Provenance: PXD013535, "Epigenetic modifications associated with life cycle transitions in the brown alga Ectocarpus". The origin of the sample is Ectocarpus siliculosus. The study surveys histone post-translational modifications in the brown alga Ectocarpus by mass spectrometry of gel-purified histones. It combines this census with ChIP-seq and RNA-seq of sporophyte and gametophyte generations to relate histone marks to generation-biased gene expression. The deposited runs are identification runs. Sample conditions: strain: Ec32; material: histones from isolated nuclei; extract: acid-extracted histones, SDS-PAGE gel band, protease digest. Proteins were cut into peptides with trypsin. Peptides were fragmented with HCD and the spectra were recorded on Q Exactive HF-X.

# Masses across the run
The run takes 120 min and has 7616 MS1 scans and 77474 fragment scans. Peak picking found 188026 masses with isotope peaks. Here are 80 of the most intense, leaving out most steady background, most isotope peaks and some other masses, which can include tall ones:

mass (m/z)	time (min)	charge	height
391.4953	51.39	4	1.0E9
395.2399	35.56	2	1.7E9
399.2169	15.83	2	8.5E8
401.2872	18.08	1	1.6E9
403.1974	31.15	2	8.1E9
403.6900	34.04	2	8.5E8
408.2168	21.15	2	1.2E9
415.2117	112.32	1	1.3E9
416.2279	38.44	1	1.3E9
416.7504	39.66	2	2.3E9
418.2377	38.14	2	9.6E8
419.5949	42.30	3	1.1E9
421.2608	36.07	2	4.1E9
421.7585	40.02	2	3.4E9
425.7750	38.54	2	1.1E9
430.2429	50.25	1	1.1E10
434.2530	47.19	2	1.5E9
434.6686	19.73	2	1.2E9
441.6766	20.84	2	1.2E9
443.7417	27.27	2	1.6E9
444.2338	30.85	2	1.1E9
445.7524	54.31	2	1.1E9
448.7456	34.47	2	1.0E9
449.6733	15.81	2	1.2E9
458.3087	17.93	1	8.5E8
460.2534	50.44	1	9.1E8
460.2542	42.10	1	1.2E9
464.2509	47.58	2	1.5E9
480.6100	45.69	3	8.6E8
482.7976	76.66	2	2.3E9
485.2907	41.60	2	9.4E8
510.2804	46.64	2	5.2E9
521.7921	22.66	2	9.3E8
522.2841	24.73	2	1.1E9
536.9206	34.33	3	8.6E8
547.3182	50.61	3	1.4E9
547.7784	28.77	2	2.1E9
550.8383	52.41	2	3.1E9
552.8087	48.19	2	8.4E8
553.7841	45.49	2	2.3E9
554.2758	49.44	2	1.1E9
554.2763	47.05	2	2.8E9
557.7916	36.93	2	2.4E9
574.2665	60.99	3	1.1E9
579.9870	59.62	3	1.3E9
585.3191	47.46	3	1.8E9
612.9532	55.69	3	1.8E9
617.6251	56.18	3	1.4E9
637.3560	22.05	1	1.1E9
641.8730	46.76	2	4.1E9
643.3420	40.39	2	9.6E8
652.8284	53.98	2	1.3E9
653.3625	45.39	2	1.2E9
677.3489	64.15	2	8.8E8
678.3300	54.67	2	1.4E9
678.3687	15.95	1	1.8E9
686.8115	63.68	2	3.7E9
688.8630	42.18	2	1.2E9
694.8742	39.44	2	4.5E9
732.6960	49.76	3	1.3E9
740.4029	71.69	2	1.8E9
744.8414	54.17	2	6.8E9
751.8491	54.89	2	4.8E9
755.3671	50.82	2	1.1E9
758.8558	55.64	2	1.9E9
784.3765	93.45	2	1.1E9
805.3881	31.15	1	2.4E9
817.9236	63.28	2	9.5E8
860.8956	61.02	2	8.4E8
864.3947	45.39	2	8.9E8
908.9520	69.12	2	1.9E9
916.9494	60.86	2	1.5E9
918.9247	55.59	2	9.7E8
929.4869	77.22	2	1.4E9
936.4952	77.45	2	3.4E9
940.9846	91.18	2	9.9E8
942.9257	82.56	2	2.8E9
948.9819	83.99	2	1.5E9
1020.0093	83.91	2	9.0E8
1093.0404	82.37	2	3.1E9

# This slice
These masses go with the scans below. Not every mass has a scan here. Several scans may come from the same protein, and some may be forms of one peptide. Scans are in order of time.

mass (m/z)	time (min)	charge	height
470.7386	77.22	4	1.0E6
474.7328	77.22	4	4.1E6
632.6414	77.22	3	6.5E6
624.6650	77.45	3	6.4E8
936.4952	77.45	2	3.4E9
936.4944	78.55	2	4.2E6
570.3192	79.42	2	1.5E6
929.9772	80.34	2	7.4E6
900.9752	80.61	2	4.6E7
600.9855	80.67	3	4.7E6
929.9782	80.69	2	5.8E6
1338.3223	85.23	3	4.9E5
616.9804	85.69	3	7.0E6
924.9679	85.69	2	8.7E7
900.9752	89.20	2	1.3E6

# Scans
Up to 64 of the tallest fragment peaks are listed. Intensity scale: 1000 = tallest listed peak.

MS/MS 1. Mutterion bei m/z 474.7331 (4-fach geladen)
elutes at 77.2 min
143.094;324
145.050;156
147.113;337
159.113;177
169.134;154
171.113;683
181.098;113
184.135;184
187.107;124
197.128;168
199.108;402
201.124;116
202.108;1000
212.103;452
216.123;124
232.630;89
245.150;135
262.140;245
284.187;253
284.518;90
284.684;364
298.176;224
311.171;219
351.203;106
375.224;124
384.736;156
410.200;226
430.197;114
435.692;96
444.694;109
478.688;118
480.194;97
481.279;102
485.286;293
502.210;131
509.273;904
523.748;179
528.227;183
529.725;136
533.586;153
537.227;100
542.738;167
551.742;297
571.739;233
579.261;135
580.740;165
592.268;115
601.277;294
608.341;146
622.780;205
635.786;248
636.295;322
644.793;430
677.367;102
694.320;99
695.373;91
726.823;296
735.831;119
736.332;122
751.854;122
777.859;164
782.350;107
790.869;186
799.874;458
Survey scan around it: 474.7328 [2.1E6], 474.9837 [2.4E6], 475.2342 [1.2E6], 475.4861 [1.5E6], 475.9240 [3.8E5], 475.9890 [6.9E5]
Assignment: VPTPNVSVVDLTC[Carbamidomethyl]TLDK and a calcium ion in place of two protons (+37.947 Da), position not fixed by the fragments [0.90]
Protein: Glyceraldehyde-3-phosphate dehydrogenase (GAP, D7FSU9)
Matched peaks:
* 147.113 = y_1
* 169.134 = a_2
* 197.128 = b_2
* 262.140 = y_2
* 298.176 = b_3
* 311.171 = PNV internal
* 375.224 = y_3
* 481.279 = a_5
* 502.210 = y_8^2+
* 509.273 = b_5
* 542.738 = y_9-H2O^2+
* 551.742 = y_9^2+
* 592.268 = y_10-H2O^2+
* 601.277 = y_10^2+
* 608.341 = b_6
* 635.786 = y_11-H2O^2+
* 644.793 = y_11^2+
* 677.367 = b_7-H2O
* 694.320 = y_12^2+
* 695.373 = b_7
* 790.869 = y_14-H2O^2+
* 799.874 = y_14^2+

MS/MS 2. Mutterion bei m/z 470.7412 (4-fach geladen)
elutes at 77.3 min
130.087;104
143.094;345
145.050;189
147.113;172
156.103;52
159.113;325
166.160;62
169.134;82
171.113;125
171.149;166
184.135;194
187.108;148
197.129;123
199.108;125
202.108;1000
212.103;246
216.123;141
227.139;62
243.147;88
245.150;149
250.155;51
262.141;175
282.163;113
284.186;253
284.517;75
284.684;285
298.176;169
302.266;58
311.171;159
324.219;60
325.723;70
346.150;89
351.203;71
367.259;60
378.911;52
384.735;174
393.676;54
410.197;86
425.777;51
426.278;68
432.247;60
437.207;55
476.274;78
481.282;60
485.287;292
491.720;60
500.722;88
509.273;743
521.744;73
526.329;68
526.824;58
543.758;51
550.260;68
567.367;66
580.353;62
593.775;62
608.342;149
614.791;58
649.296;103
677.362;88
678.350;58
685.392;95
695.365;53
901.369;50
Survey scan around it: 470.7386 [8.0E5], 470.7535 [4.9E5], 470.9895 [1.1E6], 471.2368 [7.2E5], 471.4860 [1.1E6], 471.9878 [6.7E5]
Relative to scan 1, this peptide measures about 15.97 Da lighter. Shared peaks include scan 1's b_2, b_3, b_5, b_6, b_7, y_1 and y_2. Moved by the same mass, divided by the ion's charge: scan 1's y_9^2+ to 543.758.
Assignment: VPTPNVSVVDLTC[Carbamidomethyl]TLDK, carrying a sodium ion in place of a proton (+21.982 Da) at an undetermined site [0.90]
Protein: Glyceraldehyde-3-phosphate dehydrogenase (GAP, D7FSU9)
Matched peaks:
* 130.087 = y_1-NH3
* 147.113 = y_1
* 169.134 = a_2
* 197.129 = b_2
* 262.141 = y_2
* 298.176 = b_3
* 311.171 = PNV internal
* 476.274 = y_4
* 509.273 = b_5
* 543.758 = y_9^2+
* 608.342 = b_6
* 677.362 = b_7-H2O
* 678.350 = b_7-NH3
* 695.365 = b_7

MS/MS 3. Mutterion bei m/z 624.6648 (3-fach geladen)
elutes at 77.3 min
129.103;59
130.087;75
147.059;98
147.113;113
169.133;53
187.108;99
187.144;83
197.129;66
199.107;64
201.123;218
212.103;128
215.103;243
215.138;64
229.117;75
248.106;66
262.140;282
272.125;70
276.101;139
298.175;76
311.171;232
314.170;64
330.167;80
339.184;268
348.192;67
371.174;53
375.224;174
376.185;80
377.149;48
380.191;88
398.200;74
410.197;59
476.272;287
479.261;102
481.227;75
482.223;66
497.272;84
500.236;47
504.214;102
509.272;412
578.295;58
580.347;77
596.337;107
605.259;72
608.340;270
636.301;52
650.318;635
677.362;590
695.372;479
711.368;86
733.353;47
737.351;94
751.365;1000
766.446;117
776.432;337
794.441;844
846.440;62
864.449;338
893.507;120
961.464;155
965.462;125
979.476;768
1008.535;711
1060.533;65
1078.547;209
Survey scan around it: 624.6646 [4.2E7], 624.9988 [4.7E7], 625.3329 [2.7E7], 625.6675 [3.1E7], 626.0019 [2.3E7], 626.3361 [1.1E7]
Against scan 2, the neutral mass is about 7.96 Da lighter. Shared peaks include that scan's b_2, b_3, b_5, b_6, b_7, y_1, y_2 and y_4.
Assignment: VPTPNVSVVDLTC[Propionamide]TLDK [0.85]
Protein: Glyceraldehyde-3-phosphate dehydrogenase (GAP, D7FSU9)
Matched peaks:
* 129.103 = y_1-H2O
* 130.087 = y_1-NH3
* 147.113 = y_1
* 169.133 = a_2
* 187.108 = VS internal
* 187.144 = LT-CO internal
* 197.129 = b_2
* 199.107 = PT internal
* 201.123 = DL-CO internal
* 212.103 = PN internal
* 215.103 = VD internal
* 215.138 = LT internal
* 229.117 = DL internal
* 248.106 = TC[Propionamide]-CO internal
* 262.140 = y_2
* 276.101 = TC[Propionamide] internal
* 298.175 = b_3
* 311.171 = PNV internal
* 314.170 = VVD internal
* 330.167 = DLT internal
* 375.224 = y_3
* 376.185 = y_6^2+
* 377.149 = TC[Propionamide]T internal
* 476.272 = y_4
* 497.272 = PNVSV internal
* 504.214 = DLTC[Propionamide] internal
* 509.272 = b_5
* 580.347 = a_6
* 596.337 = PNVSVV internal
* 608.340 = b_6
* 650.318 = y_5
* 677.362 = b_7-H2O
* 695.372 = b_7
* 733.353 = y_6-H2O
* 751.365 = y_6
* 766.446 = a_8
* 776.432 = b_8-H2O
* 794.441 = b_8
* 846.440 = y_7-H2O
* 864.449 = y_7
* 893.507 = b_9
* 961.464 = y_8-H2O
* 979.476 = y_8
* 1008.535 = b_10
* 1060.533 = y_9-H2O
* 1078.547 = y_9

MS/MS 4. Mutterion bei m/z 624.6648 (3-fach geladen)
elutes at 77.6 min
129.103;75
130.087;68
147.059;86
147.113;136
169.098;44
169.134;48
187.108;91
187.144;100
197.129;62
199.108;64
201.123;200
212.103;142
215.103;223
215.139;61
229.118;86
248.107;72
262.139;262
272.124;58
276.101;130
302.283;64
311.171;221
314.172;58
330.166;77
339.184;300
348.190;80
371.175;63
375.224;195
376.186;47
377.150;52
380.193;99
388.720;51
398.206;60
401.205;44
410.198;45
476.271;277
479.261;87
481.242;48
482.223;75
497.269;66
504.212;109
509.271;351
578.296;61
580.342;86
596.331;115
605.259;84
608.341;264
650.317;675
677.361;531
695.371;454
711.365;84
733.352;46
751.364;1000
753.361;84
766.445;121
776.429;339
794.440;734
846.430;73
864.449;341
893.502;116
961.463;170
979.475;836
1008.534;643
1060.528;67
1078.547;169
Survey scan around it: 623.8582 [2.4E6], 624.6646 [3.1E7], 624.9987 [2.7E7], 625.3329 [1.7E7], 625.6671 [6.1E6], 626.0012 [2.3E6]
Same precursor as scan 3 and at about the same time. The peaks in common include scan 3's y_3, y_4, y_5, y_6, y_6^2+, y_7, y_8 and y_9.
Assignment: VPTPNVSVVDLTC[Propionamide]TLDK [0.90]
Protein: Glyceraldehyde-3-phosphate dehydrogenase (GAP, D7FSU9)
Matched peaks:
* 129.103 = y_1-H2O
* 130.087 = y_1-NH3
* 147.113 = y_1
* 169.098 = VS-H2O internal
* 169.134 = a_2
* 187.108 = VS internal
* 187.144 = LT-CO internal
* 197.129 = b_2
* 199.108 = PT internal
* 201.123 = DL-CO internal
* 212.103 = PN internal
* 215.103 = VD internal
* 215.139 = LT internal
* 229.118 = DL internal
* 248.107 = TC[Propionamide]-CO internal
* 262.139 = y_2
* 276.101 = TC[Propionamide] internal
* 311.171 = PNV internal
* 314.172 = VVD internal
* 330.166 = DLT internal
* 375.224 = y_3
* 376.186 = y_6^2+
* 377.150 = TC[Propionamide]T internal
* 398.206 = PNVS internal
* 401.205 = SVVD internal
* 476.271 = y_4
* 497.269 = PNVSV internal
* 504.212 = DLTC[Propionamide] internal
* 509.271 = b_5
* 580.342 = a_6
* 608.341 = b_6
* 650.317 = y_5
* 677.361 = b_7-H2O
* 695.371 = b_7
* 733.352 = y_6-H2O
* 751.364 = y_6
* 766.445 = a_8
* 776.429 = b_8-H2O
* 794.440 = b_8
* 846.430 = y_7-H2O
* 864.449 = y_7
* 893.502 = b_9
* 961.463 = y_8-H2O
* 979.475 = y_8
* 1008.534 = b_10
* 1060.528 = y_9-H2O
* 1078.547 = y_9

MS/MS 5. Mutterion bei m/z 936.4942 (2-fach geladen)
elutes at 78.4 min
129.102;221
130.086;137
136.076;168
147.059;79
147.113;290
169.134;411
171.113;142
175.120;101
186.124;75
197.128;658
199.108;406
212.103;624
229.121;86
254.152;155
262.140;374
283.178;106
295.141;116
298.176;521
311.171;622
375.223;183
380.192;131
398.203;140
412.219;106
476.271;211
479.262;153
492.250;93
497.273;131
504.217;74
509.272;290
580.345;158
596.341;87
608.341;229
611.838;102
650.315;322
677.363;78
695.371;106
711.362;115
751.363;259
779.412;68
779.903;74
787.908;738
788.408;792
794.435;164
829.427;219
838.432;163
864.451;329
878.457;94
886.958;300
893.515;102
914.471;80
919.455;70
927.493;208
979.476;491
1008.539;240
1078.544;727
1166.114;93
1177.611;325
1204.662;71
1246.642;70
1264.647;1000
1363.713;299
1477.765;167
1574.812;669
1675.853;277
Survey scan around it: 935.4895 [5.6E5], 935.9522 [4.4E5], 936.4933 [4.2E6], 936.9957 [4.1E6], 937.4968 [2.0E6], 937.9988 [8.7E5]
Same neutral mass as scan 3, in a different charge state. Recurring here: that scan's y_2, y_3, y_4, y_5, y_6, y_7, y_8 and y_9.
Assignment: VPTPNVSVVDLTC[Propionamide]TLDK [0.90]
Protein: Glyceraldehyde-3-phosphate dehydrogenase (GAP, D7FSU9)
Matched peaks:
* 129.102 = y_1-H2O
* 130.086 = y_1-NH3
* 147.113 = y_1
* 169.134 = a_2
* 171.113 = PT-CO internal
* 197.128 = b_2
* 199.108 = PT internal
* 212.103 = PN internal
* 262.140 = y_2
* 298.176 = b_3
* 311.171 = PNV internal
* 375.223 = y_3
* 398.203 = PNVS internal
* 412.219 = TPNV internal
* 476.271 = y_4
* 492.250 = b_5-NH3
* 497.273 = PNVSV internal
* 509.272 = b_5
* 580.345 = a_6
* 596.341 = PNVSVV internal
* 608.341 = b_6
* 650.315 = y_5
* 677.363 = b_7-H2O
* 695.371 = b_7
* 751.363 = y_6
* 787.908 = y_14^2+
* 788.408 = y_14^2+ M+1
* 794.435 = b_8
* 829.427 = y_15-H2O^2+
* 838.432 = y_15^2+
* 864.451 = y_7
* 886.958 = y_16^2+
* 893.515 = b_9
* 927.493 = parent-H2O^2+
* 979.476 = y_8
* 1008.539 = b_10
* 1078.544 = y_9
* 1177.611 = y_10
* 1204.662 = b_12-H2O
* 1246.642 = y_11-H2O
* 1264.647 = y_11
* 1363.713 = y_12
* 1477.765 = y_13
* 1574.812 = y_14
* 1675.853 = y_15

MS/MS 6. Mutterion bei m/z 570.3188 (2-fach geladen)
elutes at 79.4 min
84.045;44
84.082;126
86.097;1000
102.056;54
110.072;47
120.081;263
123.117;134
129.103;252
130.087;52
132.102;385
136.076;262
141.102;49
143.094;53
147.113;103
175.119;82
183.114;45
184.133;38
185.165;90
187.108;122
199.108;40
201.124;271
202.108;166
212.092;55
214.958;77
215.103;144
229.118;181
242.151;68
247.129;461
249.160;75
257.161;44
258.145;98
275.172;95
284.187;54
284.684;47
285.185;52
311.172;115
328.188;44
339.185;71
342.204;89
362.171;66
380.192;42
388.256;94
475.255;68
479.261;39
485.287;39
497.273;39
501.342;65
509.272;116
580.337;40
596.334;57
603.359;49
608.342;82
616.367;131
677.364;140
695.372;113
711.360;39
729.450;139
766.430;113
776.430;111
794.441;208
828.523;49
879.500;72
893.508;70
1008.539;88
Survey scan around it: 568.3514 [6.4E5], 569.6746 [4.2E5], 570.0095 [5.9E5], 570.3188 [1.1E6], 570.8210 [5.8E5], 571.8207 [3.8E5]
Relative to scan 3, the neutral mass is about 732.35 Da lighter. The peaks in common include scan 3's b_5, b_6, b_7, b_8, b_9 and b_10. Moved by the same mass: scan 3's y_7 to 132.102 (y_1 here), y_8 to 247.129 (y_2 here).
Assignment: VPTPNVSVVDL [0.95]
Protein: Glyceraldehyde-3-phosphate dehydrogenase (GAP, D7FSU9)
Matched peaks:
* 86.097 = Imm-L/I
* 132.102 = y_1
* 229.118 = y_2-H2O
* 247.129 = y_2
* 311.172 = PNV internal
* 328.188 = y_3-H2O
* 497.273 = PNVSV internal
* 509.272 = b_5
* 608.342 = b_6
* 677.364 = b_7-H2O
* 695.372 = b_7
* 776.430 = b_8-H2O
* 794.441 = b_8
* 893.508 = b_9
* 1008.539 = b_10

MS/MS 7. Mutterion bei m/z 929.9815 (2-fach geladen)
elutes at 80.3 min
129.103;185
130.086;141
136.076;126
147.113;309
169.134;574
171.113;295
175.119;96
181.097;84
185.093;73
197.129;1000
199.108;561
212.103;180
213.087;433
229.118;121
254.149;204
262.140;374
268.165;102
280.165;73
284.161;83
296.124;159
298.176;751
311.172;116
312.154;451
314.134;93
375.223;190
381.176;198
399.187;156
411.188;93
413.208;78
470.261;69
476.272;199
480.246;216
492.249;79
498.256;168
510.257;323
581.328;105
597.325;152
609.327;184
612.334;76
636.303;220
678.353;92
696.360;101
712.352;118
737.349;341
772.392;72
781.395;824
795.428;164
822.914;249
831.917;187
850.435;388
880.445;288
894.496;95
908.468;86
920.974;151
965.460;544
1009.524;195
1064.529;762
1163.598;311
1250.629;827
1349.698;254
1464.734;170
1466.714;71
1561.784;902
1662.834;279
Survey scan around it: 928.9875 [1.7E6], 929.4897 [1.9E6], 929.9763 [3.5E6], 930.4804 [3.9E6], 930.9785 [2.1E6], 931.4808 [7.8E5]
Relative to scan 3, this peptide measures about 13.02 Da lighter. The peaks in common include that scan's b_2, b_3, y_1, y_2, y_3 and y_4.
Assignment: VPTPN[Deamidated]VSVVDLTC[Carbamidomethyl]TLDK [0.99]
Protein: Glyceraldehyde-3-phosphate dehydrogenase (GAP, D7FSU9)
Matched peaks:
* 129.103 = y_1-H2O
* 130.086 = y_1-NH3
* 147.113 = y_1
* 169.134 = a_2
* 171.113 = PT-CO internal
* 181.097 = PT-H2O internal
* 185.093 = PN[Deamidated]-CO internal
* 197.129 = b_2
* 199.108 = PT internal
* 213.087 = PN[Deamidated] internal
* 229.118 = DL internal
* 262.140 = y_2
* 280.165 = b_3-H2O
* 296.124 = TPN[Deamidated]-H2O internal
* 298.176 = b_3
* 312.154 = PN[Deamidated]V internal
* 314.134 = TPN[Deamidated] internal
* 375.223 = y_3
* 399.187 = PN[Deamidated]VS internal
* 411.188 = PTPN[Deamidated] internal
* 476.272 = y_4
* 492.249 = b_5-H2O
* 498.256 = PN[Deamidated]VSV internal
* 510.257 = b_5
* 581.328 = a_6
* 597.325 = PN[Deamidated]VSVV internal
* 609.327 = b_6
* 636.303 = y_5
* 678.353 = b_7-H2O
* 696.360 = b_7
* 737.349 = y_6
* 772.392 = y_14-H2O^2+
* 781.395 = y_14^2+
* 795.428 = b_8
* 822.914 = y_15-H2O^2+
* 831.917 = y_15^2+
* 850.435 = y_7
* 880.445 = y_16^2+
* 894.496 = b_9
* 920.974 = parent-H2O^2+
* 965.460 = y_8
* 1009.524 = b_10
* 1064.529 = y_9
* 1163.598 = y_10
* 1250.629 = y_11
* 1349.698 = y_12
* 1464.734 = y_13
* 1466.714 = b_14-H2O
* 1561.784 = y_14
* 1662.834 = y_15

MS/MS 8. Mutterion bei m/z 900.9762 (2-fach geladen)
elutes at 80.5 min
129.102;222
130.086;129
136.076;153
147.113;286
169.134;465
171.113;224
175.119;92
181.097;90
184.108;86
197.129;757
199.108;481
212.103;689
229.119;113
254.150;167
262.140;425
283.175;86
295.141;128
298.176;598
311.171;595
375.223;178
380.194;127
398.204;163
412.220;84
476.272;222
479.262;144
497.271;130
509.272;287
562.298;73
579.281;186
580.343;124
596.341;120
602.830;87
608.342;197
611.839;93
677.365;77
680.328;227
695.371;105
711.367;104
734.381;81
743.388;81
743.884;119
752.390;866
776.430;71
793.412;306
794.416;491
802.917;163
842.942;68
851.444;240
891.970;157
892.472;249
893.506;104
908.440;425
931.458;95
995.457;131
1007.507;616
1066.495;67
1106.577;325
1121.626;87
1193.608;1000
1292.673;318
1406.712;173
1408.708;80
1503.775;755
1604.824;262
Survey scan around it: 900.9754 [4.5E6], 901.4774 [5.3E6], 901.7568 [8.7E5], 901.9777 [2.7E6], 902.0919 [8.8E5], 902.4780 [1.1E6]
Compared with scan 7, this peptide measures about 58.01 Da lighter. Shared peaks include scan 7's b_2, b_3, y_1, y_2, y_3 and y_4. Moved by the same mass, divided by the ion's charge: scan 7's y_13 to 1406.712, y_14 to 1503.775, y_14^2+ to 752.390, y_15 to 1604.824, y_15^2+ to 802.917.
Assignment: VPTPNVSVVDLTCTLDK [0.99]
Protein: Glyceraldehyde-3-phosphate dehydrogenase (GAP, D7FSU9)
Matched peaks:
* 129.102 = y_1-H2O
* 130.086 = y_1-NH3
* 147.113 = y_1
* 169.134 = a_2
* 171.113 = PT-CO internal
* 181.097 = PT-H2O internal
* 184.108 = PN-CO internal
* 197.129 = b_2
* 199.108 = PT internal
* 212.103 = PN internal
* 229.119 = DL internal
* 262.140 = y_2
* 298.176 = b_3
* 311.171 = PNV internal
* 375.223 = y_3
* 398.204 = PNVS internal
* 412.220 = TPNV internal
* 476.272 = y_4
* 497.271 = PNVSV internal
* 509.272 = b_5
* 579.281 = y_5
* 580.343 = a_6
* 596.341 = PNVSVV internal
* 608.342 = b_6
* 677.365 = b_7-H2O
* 680.328 = y_6
* 695.371 = b_7
* 743.388 = y_14-H2O^2+
* 743.884 = y_14-H2O^2+ M+1
* 752.390 = y_14^2+
* 776.430 = b_8-H2O
* 793.412 = y_7
* 802.917 = y_15^2+
* 851.444 = y_16^2+
* 891.970 = parent-H2O^2+
* 892.472 = parent-H2O^2+ M+1
* 893.506 = b_9
* 908.440 = y_8
* 1007.507 = y_9
* 1106.577 = y_10
* 1121.626 = b_11
* 1193.608 = y_11
* 1292.673 = y_12
* 1406.712 = y_13
* 1408.708 = b_14-H2O
* 1503.775 = y_14
* 1604.824 = y_15

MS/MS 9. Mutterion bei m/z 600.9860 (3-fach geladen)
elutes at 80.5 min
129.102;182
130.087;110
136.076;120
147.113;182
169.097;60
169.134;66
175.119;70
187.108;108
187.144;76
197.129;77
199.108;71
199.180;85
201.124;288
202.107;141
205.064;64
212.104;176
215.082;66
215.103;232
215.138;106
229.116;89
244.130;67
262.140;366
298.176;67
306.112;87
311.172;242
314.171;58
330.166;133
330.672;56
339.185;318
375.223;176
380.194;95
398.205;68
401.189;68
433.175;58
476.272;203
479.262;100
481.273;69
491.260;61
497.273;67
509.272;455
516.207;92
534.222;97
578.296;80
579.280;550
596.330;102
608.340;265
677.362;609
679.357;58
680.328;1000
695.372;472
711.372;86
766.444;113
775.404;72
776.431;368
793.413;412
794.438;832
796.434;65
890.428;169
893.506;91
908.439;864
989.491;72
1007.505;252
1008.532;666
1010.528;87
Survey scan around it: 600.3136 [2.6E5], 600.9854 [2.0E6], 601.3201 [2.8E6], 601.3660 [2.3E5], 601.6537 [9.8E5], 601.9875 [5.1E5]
Same neutral mass as scan 8, in a different charge state and at about the same time. The peaks in common include that scan's y_2, y_3, y_4, y_5, y_6, y_7, y_8 and y_9.
Assignment: VPTPNVSVVDLTCTLDK [0.95]
Protein: Glyceraldehyde-3-phosphate dehydrogenase (GAP, D7FSU9)
Matched peaks:
* 129.102 = y_1-H2O
* 130.087 = y_1-NH3
* 147.113 = y_1
* 169.097 = VS-H2O internal
* 169.134 = a_2
* 187.108 = VS internal
* 187.144 = LT-CO internal
* 197.129 = b_2
* 199.108 = PT internal
* 201.124 = DL-CO internal
* 205.064 = TC internal
* 212.104 = PN internal
* 215.103 = VD internal
* 215.138 = LT internal
* 229.116 = DL internal
* 244.130 = y_2-H2O
* 262.140 = y_2
* 298.176 = b_3
* 306.112 = TCT internal
* 311.172 = PNV internal
* 314.171 = VVD internal
* 330.166 = DLT internal
* 375.223 = y_3
* 398.205 = PNVS internal
* 433.175 = DLTC internal
* 476.272 = y_4
* 491.260 = b_5-H2O
* 497.273 = PNVSV internal
* 509.272 = b_5
* 579.280 = y_5
* 608.340 = b_6
* 677.362 = b_7-H2O
* 680.328 = y_6
* 695.372 = b_7
* 766.444 = a_8
* 775.404 = y_7-H2O
* 776.431 = b_8-H2O
* 793.413 = y_7
* 794.438 = b_8
* 890.428 = y_8-H2O
* 893.506 = b_9
* 908.439 = y_8
* 989.491 = y_9-H2O
* 1007.505 = y_9
* 1008.532 = b_10

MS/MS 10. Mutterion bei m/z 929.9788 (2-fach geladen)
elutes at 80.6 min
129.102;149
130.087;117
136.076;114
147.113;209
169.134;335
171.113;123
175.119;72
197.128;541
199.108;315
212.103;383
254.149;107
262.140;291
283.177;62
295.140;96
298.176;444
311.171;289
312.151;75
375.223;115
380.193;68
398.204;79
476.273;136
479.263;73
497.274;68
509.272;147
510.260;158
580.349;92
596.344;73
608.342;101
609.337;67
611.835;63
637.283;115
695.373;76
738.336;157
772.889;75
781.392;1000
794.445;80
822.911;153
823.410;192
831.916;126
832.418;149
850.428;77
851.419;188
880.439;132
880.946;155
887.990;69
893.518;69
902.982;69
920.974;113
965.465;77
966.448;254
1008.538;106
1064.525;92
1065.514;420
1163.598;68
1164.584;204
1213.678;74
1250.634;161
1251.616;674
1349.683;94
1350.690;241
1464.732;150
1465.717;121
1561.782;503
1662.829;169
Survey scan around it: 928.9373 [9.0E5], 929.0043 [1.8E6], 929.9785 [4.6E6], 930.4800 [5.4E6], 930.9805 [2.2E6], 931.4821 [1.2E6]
Same neutral mass and time as scan 7, whose y_11, y_12, y_13, y_14, y_14^2+, y_15, y_15^2+ and y_16^2+ are here too. So it is probably the same peptide, though this scan can't settle it alone.
Assignment: no peptide assigned

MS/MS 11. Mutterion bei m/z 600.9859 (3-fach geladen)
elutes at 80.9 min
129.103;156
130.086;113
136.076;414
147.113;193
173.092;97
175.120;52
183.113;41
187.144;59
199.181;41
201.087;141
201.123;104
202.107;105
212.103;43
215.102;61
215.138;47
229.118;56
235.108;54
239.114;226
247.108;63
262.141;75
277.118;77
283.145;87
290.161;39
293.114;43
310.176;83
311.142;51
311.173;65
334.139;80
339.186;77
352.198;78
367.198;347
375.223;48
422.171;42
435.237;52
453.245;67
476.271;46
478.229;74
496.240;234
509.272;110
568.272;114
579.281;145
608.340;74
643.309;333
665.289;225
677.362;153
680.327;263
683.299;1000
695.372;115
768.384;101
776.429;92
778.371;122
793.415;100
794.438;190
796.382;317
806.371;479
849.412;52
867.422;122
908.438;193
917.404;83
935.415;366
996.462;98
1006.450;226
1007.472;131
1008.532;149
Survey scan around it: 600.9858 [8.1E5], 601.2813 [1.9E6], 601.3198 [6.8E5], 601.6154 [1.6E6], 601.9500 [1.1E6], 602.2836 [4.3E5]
Same precursor as scan 9 and at about the same time. Shared peaks include scan 9's y_1, y_2, y_3, y_4, y_5, y_6, y_7 and y_8.
Assignment: VPTPNVSVVDLTCTLDK [0.98]
Protein: Glyceraldehyde-3-phosphate dehydrogenase (GAP, D7FSU9)
Matched peaks:
* 129.103 = y_1-H2O
* 130.086 = y_1-NH3
* 147.113 = y_1
* 262.141 = y_2
* 311.173 = PNV internal
* 375.223 = y_3
* 476.271 = y_4
* 509.272 = b_5
* 579.281 = y_5
* 608.340 = b_6
* 677.362 = b_7-H2O
* 680.327 = y_6
* 695.372 = b_7
* 776.429 = b_8-H2O
* 793.415 = y_7
* 794.438 = b_8
* 908.438 = y_8
* 1008.532 = b_10

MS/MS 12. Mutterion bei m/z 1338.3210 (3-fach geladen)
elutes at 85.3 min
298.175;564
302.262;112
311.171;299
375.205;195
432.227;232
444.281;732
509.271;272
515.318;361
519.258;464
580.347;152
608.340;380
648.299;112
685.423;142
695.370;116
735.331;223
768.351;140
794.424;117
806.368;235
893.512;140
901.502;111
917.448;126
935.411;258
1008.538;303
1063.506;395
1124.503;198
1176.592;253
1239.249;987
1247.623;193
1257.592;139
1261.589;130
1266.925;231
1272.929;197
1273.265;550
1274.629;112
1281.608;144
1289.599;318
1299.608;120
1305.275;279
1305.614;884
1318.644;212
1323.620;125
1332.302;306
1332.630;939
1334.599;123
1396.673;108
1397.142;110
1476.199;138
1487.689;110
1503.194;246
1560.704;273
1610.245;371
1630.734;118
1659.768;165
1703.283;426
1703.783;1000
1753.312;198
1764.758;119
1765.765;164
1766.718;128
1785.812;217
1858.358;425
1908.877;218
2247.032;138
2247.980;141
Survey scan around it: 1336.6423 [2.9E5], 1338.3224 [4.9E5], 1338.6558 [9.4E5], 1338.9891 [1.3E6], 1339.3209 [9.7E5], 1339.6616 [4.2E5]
Assignment: VPTPNVSVVDLTCTLDKATSYEEICAAIKEASESGPM[Oxidation]K [0.35] / VPTP[Oxidation]NVSVVDLTCTLDKATSYEEICAAIKEASESGPMK [0.20]
Same sequence; the site is what is uncertain.
Protein: Glyceraldehyde-3-phosphate dehydrogenase (GAP, D7FSU9), if the peptide is right
Matched peaks for the first candidate:
* 298.175 = b_3
* 311.171 = PNV internal
* 509.271 = b_5
* 608.340 = b_6
* 695.370 = b_7
* 794.424 = b_8
* 893.512 = b_9
* 1008.538 = b_10
* 1239.249 = y_35^3+
* 1272.929 = y_36^3+
* 1273.265 = y_36^3+ M+1
* 1332.302 = parent-H2O^3+
* 1332.630 = parent-NH3^3+
* 1503.194 = y_28^2+
* 1560.704 = y_29^2+
* 1610.245 = y_30^2+
* 1659.768 = y_31^2+
* 1703.283 = y_32^2+
* 1703.783 = y_32^2+ M+1
* 1858.358 = y_35^2+
* 1908.877 = y_36^2+

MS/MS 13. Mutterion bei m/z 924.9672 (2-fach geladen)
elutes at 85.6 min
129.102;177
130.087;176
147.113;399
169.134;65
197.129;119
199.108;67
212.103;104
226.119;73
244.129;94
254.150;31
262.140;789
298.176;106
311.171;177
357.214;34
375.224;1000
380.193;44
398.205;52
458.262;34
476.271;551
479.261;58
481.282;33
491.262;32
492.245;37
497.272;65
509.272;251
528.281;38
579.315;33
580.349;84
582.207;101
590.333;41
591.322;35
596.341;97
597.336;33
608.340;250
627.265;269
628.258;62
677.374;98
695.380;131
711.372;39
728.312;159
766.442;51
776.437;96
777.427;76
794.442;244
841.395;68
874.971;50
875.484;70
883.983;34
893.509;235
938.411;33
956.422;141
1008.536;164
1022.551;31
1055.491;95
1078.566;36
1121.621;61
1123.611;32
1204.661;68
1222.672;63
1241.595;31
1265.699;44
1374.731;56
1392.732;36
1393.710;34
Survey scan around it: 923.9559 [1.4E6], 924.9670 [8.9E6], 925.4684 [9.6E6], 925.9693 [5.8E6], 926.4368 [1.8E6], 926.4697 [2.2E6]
Against scan 8, this peptide measures about 47.98 Da heavier. Shared peaks include that scan's b_5, b_6, b_9, b_11, y_1, y_2, y_3 and y_4. Shifted by that mass: scan 8's y_5 to 627.265, y_6 to 728.312, y_7 to 841.395, y_8 to 956.422, y_9 to 1055.491.
Assignment: VPTPNVSVVDLTC[Trioxidation]TLDK [0.80] / PVTPNVSVVDLTC[Trioxidation]TLDK [0.10]
The order of two neighbouring residues is in doubt.
Protein: Glyceraldehyde-3-phosphate dehydrogenase (GAP, D7FSU9), if the peptide is right
Matched peaks for the first candidate:
* 129.102 = y_1-H2O
* 130.087 = y_1-NH3
* 147.113 = y_1
* 169.134 = a_2
* 197.129 = b_2
* 199.108 = PT internal
* 212.103 = PN internal
* 244.129 = y_2-H2O
* 262.140 = y_2
* 298.176 = b_3
* 311.171 = PNV internal
* 357.214 = y_3-H2O
* 375.224 = y_3
* 398.205 = PNVS internal
* 458.262 = y_4-H2O
* 476.271 = y_4
* 491.262 = b_5-H2O
* 492.245 = b_5-NH3
* 497.272 = PNVSV internal
* 509.272 = b_5
* 580.349 = a_6
* 590.333 = b_6-H2O
* 596.341 = PNVSVV internal
* 608.340 = b_6
* 627.265 = y_5
* 728.312 = y_6
* 766.442 = a_8
* 776.437 = b_8-H2O
* 794.442 = b_8
* 841.395 = y_7
* 893.509 = b_9
* 938.411 = y_8-H2O
* 956.422 = y_8
* 1008.536 = b_10
* 1055.491 = y_9
* 1121.621 = b_11
* 1204.661 = b_12-H2O
* 1222.672 = b_12
* 1241.595 = y_11

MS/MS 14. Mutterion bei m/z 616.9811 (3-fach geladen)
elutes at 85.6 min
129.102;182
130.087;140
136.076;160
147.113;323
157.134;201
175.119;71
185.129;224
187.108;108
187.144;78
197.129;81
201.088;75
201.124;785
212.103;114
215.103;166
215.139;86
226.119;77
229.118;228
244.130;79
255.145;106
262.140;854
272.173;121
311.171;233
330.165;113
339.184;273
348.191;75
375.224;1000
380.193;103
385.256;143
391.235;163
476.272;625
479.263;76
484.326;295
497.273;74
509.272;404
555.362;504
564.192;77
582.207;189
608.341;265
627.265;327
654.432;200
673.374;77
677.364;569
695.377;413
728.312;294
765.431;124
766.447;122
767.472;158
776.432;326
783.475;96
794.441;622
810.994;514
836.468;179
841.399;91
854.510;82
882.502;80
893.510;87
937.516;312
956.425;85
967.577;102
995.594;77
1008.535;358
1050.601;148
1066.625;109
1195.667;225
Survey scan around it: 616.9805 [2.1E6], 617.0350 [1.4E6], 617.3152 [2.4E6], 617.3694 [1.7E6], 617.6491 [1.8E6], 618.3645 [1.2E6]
Relative to scan 8, the neutral mass is about 47.98 Da heavier. Recurring here: that scan's b_5, b_6, b_7, b_9, y_1, y_2, y_3 and y_4. Shifted by that mass: scan 8's y_5 to 627.265, y_6 to 728.312, y_7 to 841.399, y_8 to 956.425.
Assignment: VPTPNVSVVDLTC[Trioxidation]TLDK [0.85]
Protein: Glyceraldehyde-3-phosphate dehydrogenase (GAP, D7FSU9)
Matched peaks:
* 129.102 = y_1-H2O
* 130.087 = y_1-NH3
* 147.113 = y_1
* 187.108 = VS internal
* 187.144 = LT-CO internal
* 197.129 = b_2
* 201.124 = DL-CO internal
* 212.103 = PN internal
* 215.103 = VD internal
* 215.139 = LT internal
* 229.118 = DL internal
* 244.130 = y_2-H2O
* 262.140 = y_2
* 311.171 = PNV internal
* 330.165 = DLT internal
* 375.224 = y_3
* 476.272 = y_4
* 497.273 = PNVSV internal
* 509.272 = b_5
* 608.341 = b_6
* 627.265 = y_5
* 677.364 = b_7-H2O
* 695.377 = b_7
* 728.312 = y_6
* 766.447 = a_8
* 776.432 = b_8-H2O
* 794.441 = b_8
* 841.399 = y_7
* 893.510 = b_9
* 956.425 = y_8
* 1008.535 = b_10

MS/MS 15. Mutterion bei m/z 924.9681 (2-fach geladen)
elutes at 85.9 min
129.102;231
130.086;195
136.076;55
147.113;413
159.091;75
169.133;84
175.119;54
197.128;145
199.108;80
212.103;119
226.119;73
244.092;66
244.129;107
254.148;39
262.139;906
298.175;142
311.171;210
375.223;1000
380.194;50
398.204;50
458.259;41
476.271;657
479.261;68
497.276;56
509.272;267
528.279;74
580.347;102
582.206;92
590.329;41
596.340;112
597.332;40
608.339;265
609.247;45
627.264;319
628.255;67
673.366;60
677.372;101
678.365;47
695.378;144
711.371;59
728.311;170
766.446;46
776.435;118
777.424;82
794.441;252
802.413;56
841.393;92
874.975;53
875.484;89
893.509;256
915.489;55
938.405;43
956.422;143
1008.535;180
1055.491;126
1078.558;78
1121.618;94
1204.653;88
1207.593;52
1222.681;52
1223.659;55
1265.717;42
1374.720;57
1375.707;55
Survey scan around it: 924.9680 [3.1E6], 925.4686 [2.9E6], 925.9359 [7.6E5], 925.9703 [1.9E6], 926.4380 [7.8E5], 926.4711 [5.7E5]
The same neutral mass as scan 14, at another charge and at about the same time. Shared peaks include that scan's y_1, y_2, y_3, y_4, y_5, y_6, y_7 and y_8.
Assignment: VPTPNVSVVDLTC[Trioxidation]TLDK [0.65] / PVTPNVSVVDLTC[Trioxidation]TLDK [0.25]
The order of two neighbouring residues is in doubt.
Protein: Glyceraldehyde-3-phosphate dehydrogenase (GAP, D7FSU9), if the peptide is right
Matched peaks for the first candidate:
* 129.102 = y_1-H2O
* 130.086 = y_1-NH3
* 147.113 = y_1
* 169.133 = a_2
* 197.128 = b_2
* 199.108 = PT internal
* 212.103 = PN internal
* 244.129 = y_2-H2O
* 262.139 = y_2
* 298.175 = b_3
* 311.171 = PNV internal
* 375.223 = y_3
* 398.204 = PNVS internal
* 458.259 = y_4-H2O
* 476.271 = y_4
* 509.272 = b_5
* 580.347 = a_6
* 590.329 = b_6-H2O
* 596.340 = PNVSVV internal
* 608.339 = b_6
* 627.264 = y_5
* 728.311 = y_6
* 766.446 = a_8
* 776.435 = b_8-H2O
* 794.441 = b_8
* 841.393 = y_7
* 893.509 = b_9
* 938.405 = y_8-H2O
* 956.422 = y_8
* 1008.535 = b_10
* 1055.491 = y_9
* 1121.618 = b_11
* 1204.653 = b_12-H2O

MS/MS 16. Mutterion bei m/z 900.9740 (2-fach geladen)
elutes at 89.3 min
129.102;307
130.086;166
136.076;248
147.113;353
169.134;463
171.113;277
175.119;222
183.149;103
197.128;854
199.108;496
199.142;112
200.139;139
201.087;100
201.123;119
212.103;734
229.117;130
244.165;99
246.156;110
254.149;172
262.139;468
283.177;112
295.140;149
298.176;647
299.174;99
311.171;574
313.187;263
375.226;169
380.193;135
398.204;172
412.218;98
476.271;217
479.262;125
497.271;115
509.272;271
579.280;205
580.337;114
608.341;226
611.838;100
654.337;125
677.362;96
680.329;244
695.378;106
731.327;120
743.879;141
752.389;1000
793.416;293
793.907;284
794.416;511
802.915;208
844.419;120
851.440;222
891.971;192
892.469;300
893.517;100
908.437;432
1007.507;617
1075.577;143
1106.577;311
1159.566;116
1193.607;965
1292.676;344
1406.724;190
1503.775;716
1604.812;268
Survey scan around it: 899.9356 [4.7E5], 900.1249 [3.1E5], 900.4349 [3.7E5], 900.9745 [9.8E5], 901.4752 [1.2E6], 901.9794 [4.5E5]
Same neutral mass as scan 11, at another charge, but 8 min later. Shared peaks include scan 11's y_1, y_2, y_3, y_4, y_5, y_6, y_7 and y_8.
Assignment: VPTPNVSVVDLTCTLDK [0.99]
Protein: Glyceraldehyde-3-phosphate dehydrogenase (GAP, D7FSU9)
Matched peaks:
* 129.102 = y_1-H2O
* 130.086 = y_1-NH3
* 147.113 = y_1
* 169.134 = a_2
* 171.113 = PT-CO internal
* 197.128 = b_2
* 199.108 = PT internal
* 199.142 = VV internal
* 201.123 = DL-CO internal
* 212.103 = PN internal
* 229.117 = DL internal
* 262.139 = y_2
* 298.176 = b_3
* 311.171 = PNV internal
* 375.226 = y_3
* 398.204 = PNVS internal
* 412.218 = TPNV internal
* 476.271 = y_4
* 497.271 = PNVSV internal
* 509.272 = b_5
* 579.280 = y_5
* 608.341 = b_6
* 677.362 = b_7-H2O
* 680.329 = y_6
* 695.378 = b_7
* 743.879 = y_14-NH3^2+
* 752.389 = y_14^2+
* 793.416 = y_7
* 793.907 = y_15-H2O^2+
* 802.915 = y_15^2+
* 851.440 = y_16^2+
* 891.971 = parent-H2O^2+
* 892.469 = parent-NH3^2+
* 893.517 = b_9
* 908.437 = y_8
* 1007.507 = y_9
* 1106.577 = y_10
* 1193.607 = y_11
* 1292.676 = y_12
* 1406.724 = y_13
* 1503.775 = y_14
* 1604.812 = y_15

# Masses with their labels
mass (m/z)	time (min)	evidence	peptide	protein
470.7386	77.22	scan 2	VPTPNVSVVDLTC[Carbamidomethyl]TLDK with a sodium ion in place of a proton (+21.982 Da); the site is not settled	GAP
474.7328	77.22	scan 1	VPTPNVSVVDLTC[Carbamidomethyl]TLDK, carrying a calcium ion in place of two protons (+37.947 Da) at an undetermined site	GAP
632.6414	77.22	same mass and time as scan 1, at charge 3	VPTPNVSVVDLTC[Carbamidomethyl]TLDK with a calcium ion in place of two protons (+37.947 Da) (unlocalised)	GAP
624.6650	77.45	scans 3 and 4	VPTPNVSVVDLTC[Propionamide]TLDK	GAP
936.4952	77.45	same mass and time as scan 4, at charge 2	VPTPNVSVVDLTC[Propionamide]TLDK	GAP
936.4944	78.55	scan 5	VPTPNVSVVDLTC[Propionamide]TLDK	GAP
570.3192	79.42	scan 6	VPTPNVSVVDL	GAP
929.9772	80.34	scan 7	VPTPN[Deamidated]VSVVDLTC[Carbamidomethyl]TLDK	GAP
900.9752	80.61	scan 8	VPTPNVSVVDLTCTLDK	GAP
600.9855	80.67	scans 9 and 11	VPTPNVSVVDLTCTLDK	GAP
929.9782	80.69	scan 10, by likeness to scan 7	VPTPN[Deamidated]VSVVDLTC[Carbamidomethyl]TLDK	GAP
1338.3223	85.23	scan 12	VPTPNVSVVDLTCTLDKATSYEEICAAIKEASESGPM[Oxidation]K (only a guess)	GAP, if the peptide is right
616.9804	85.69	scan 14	VPTPNVSVVDLTC[Trioxidation]TLDK	GAP
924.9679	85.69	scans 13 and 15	VPTPNVSVVDLTC[Trioxidation]TLDK (uncertain)	GAP, if the peptide is right
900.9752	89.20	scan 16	VPTPNVSVVDLTCTLDK	GAP

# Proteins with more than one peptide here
- Scans 1, 2, 3, 4, 5, 6, 7, 8, 9, 11, 14 and 16: 2 peptides of Glyceraldehyde-3-phosphate dehydrogenase (GAP, D7FSU9). These scans cover residues 277-293 of its 385 residues. Scans 12, 13 and 15 may belong here too.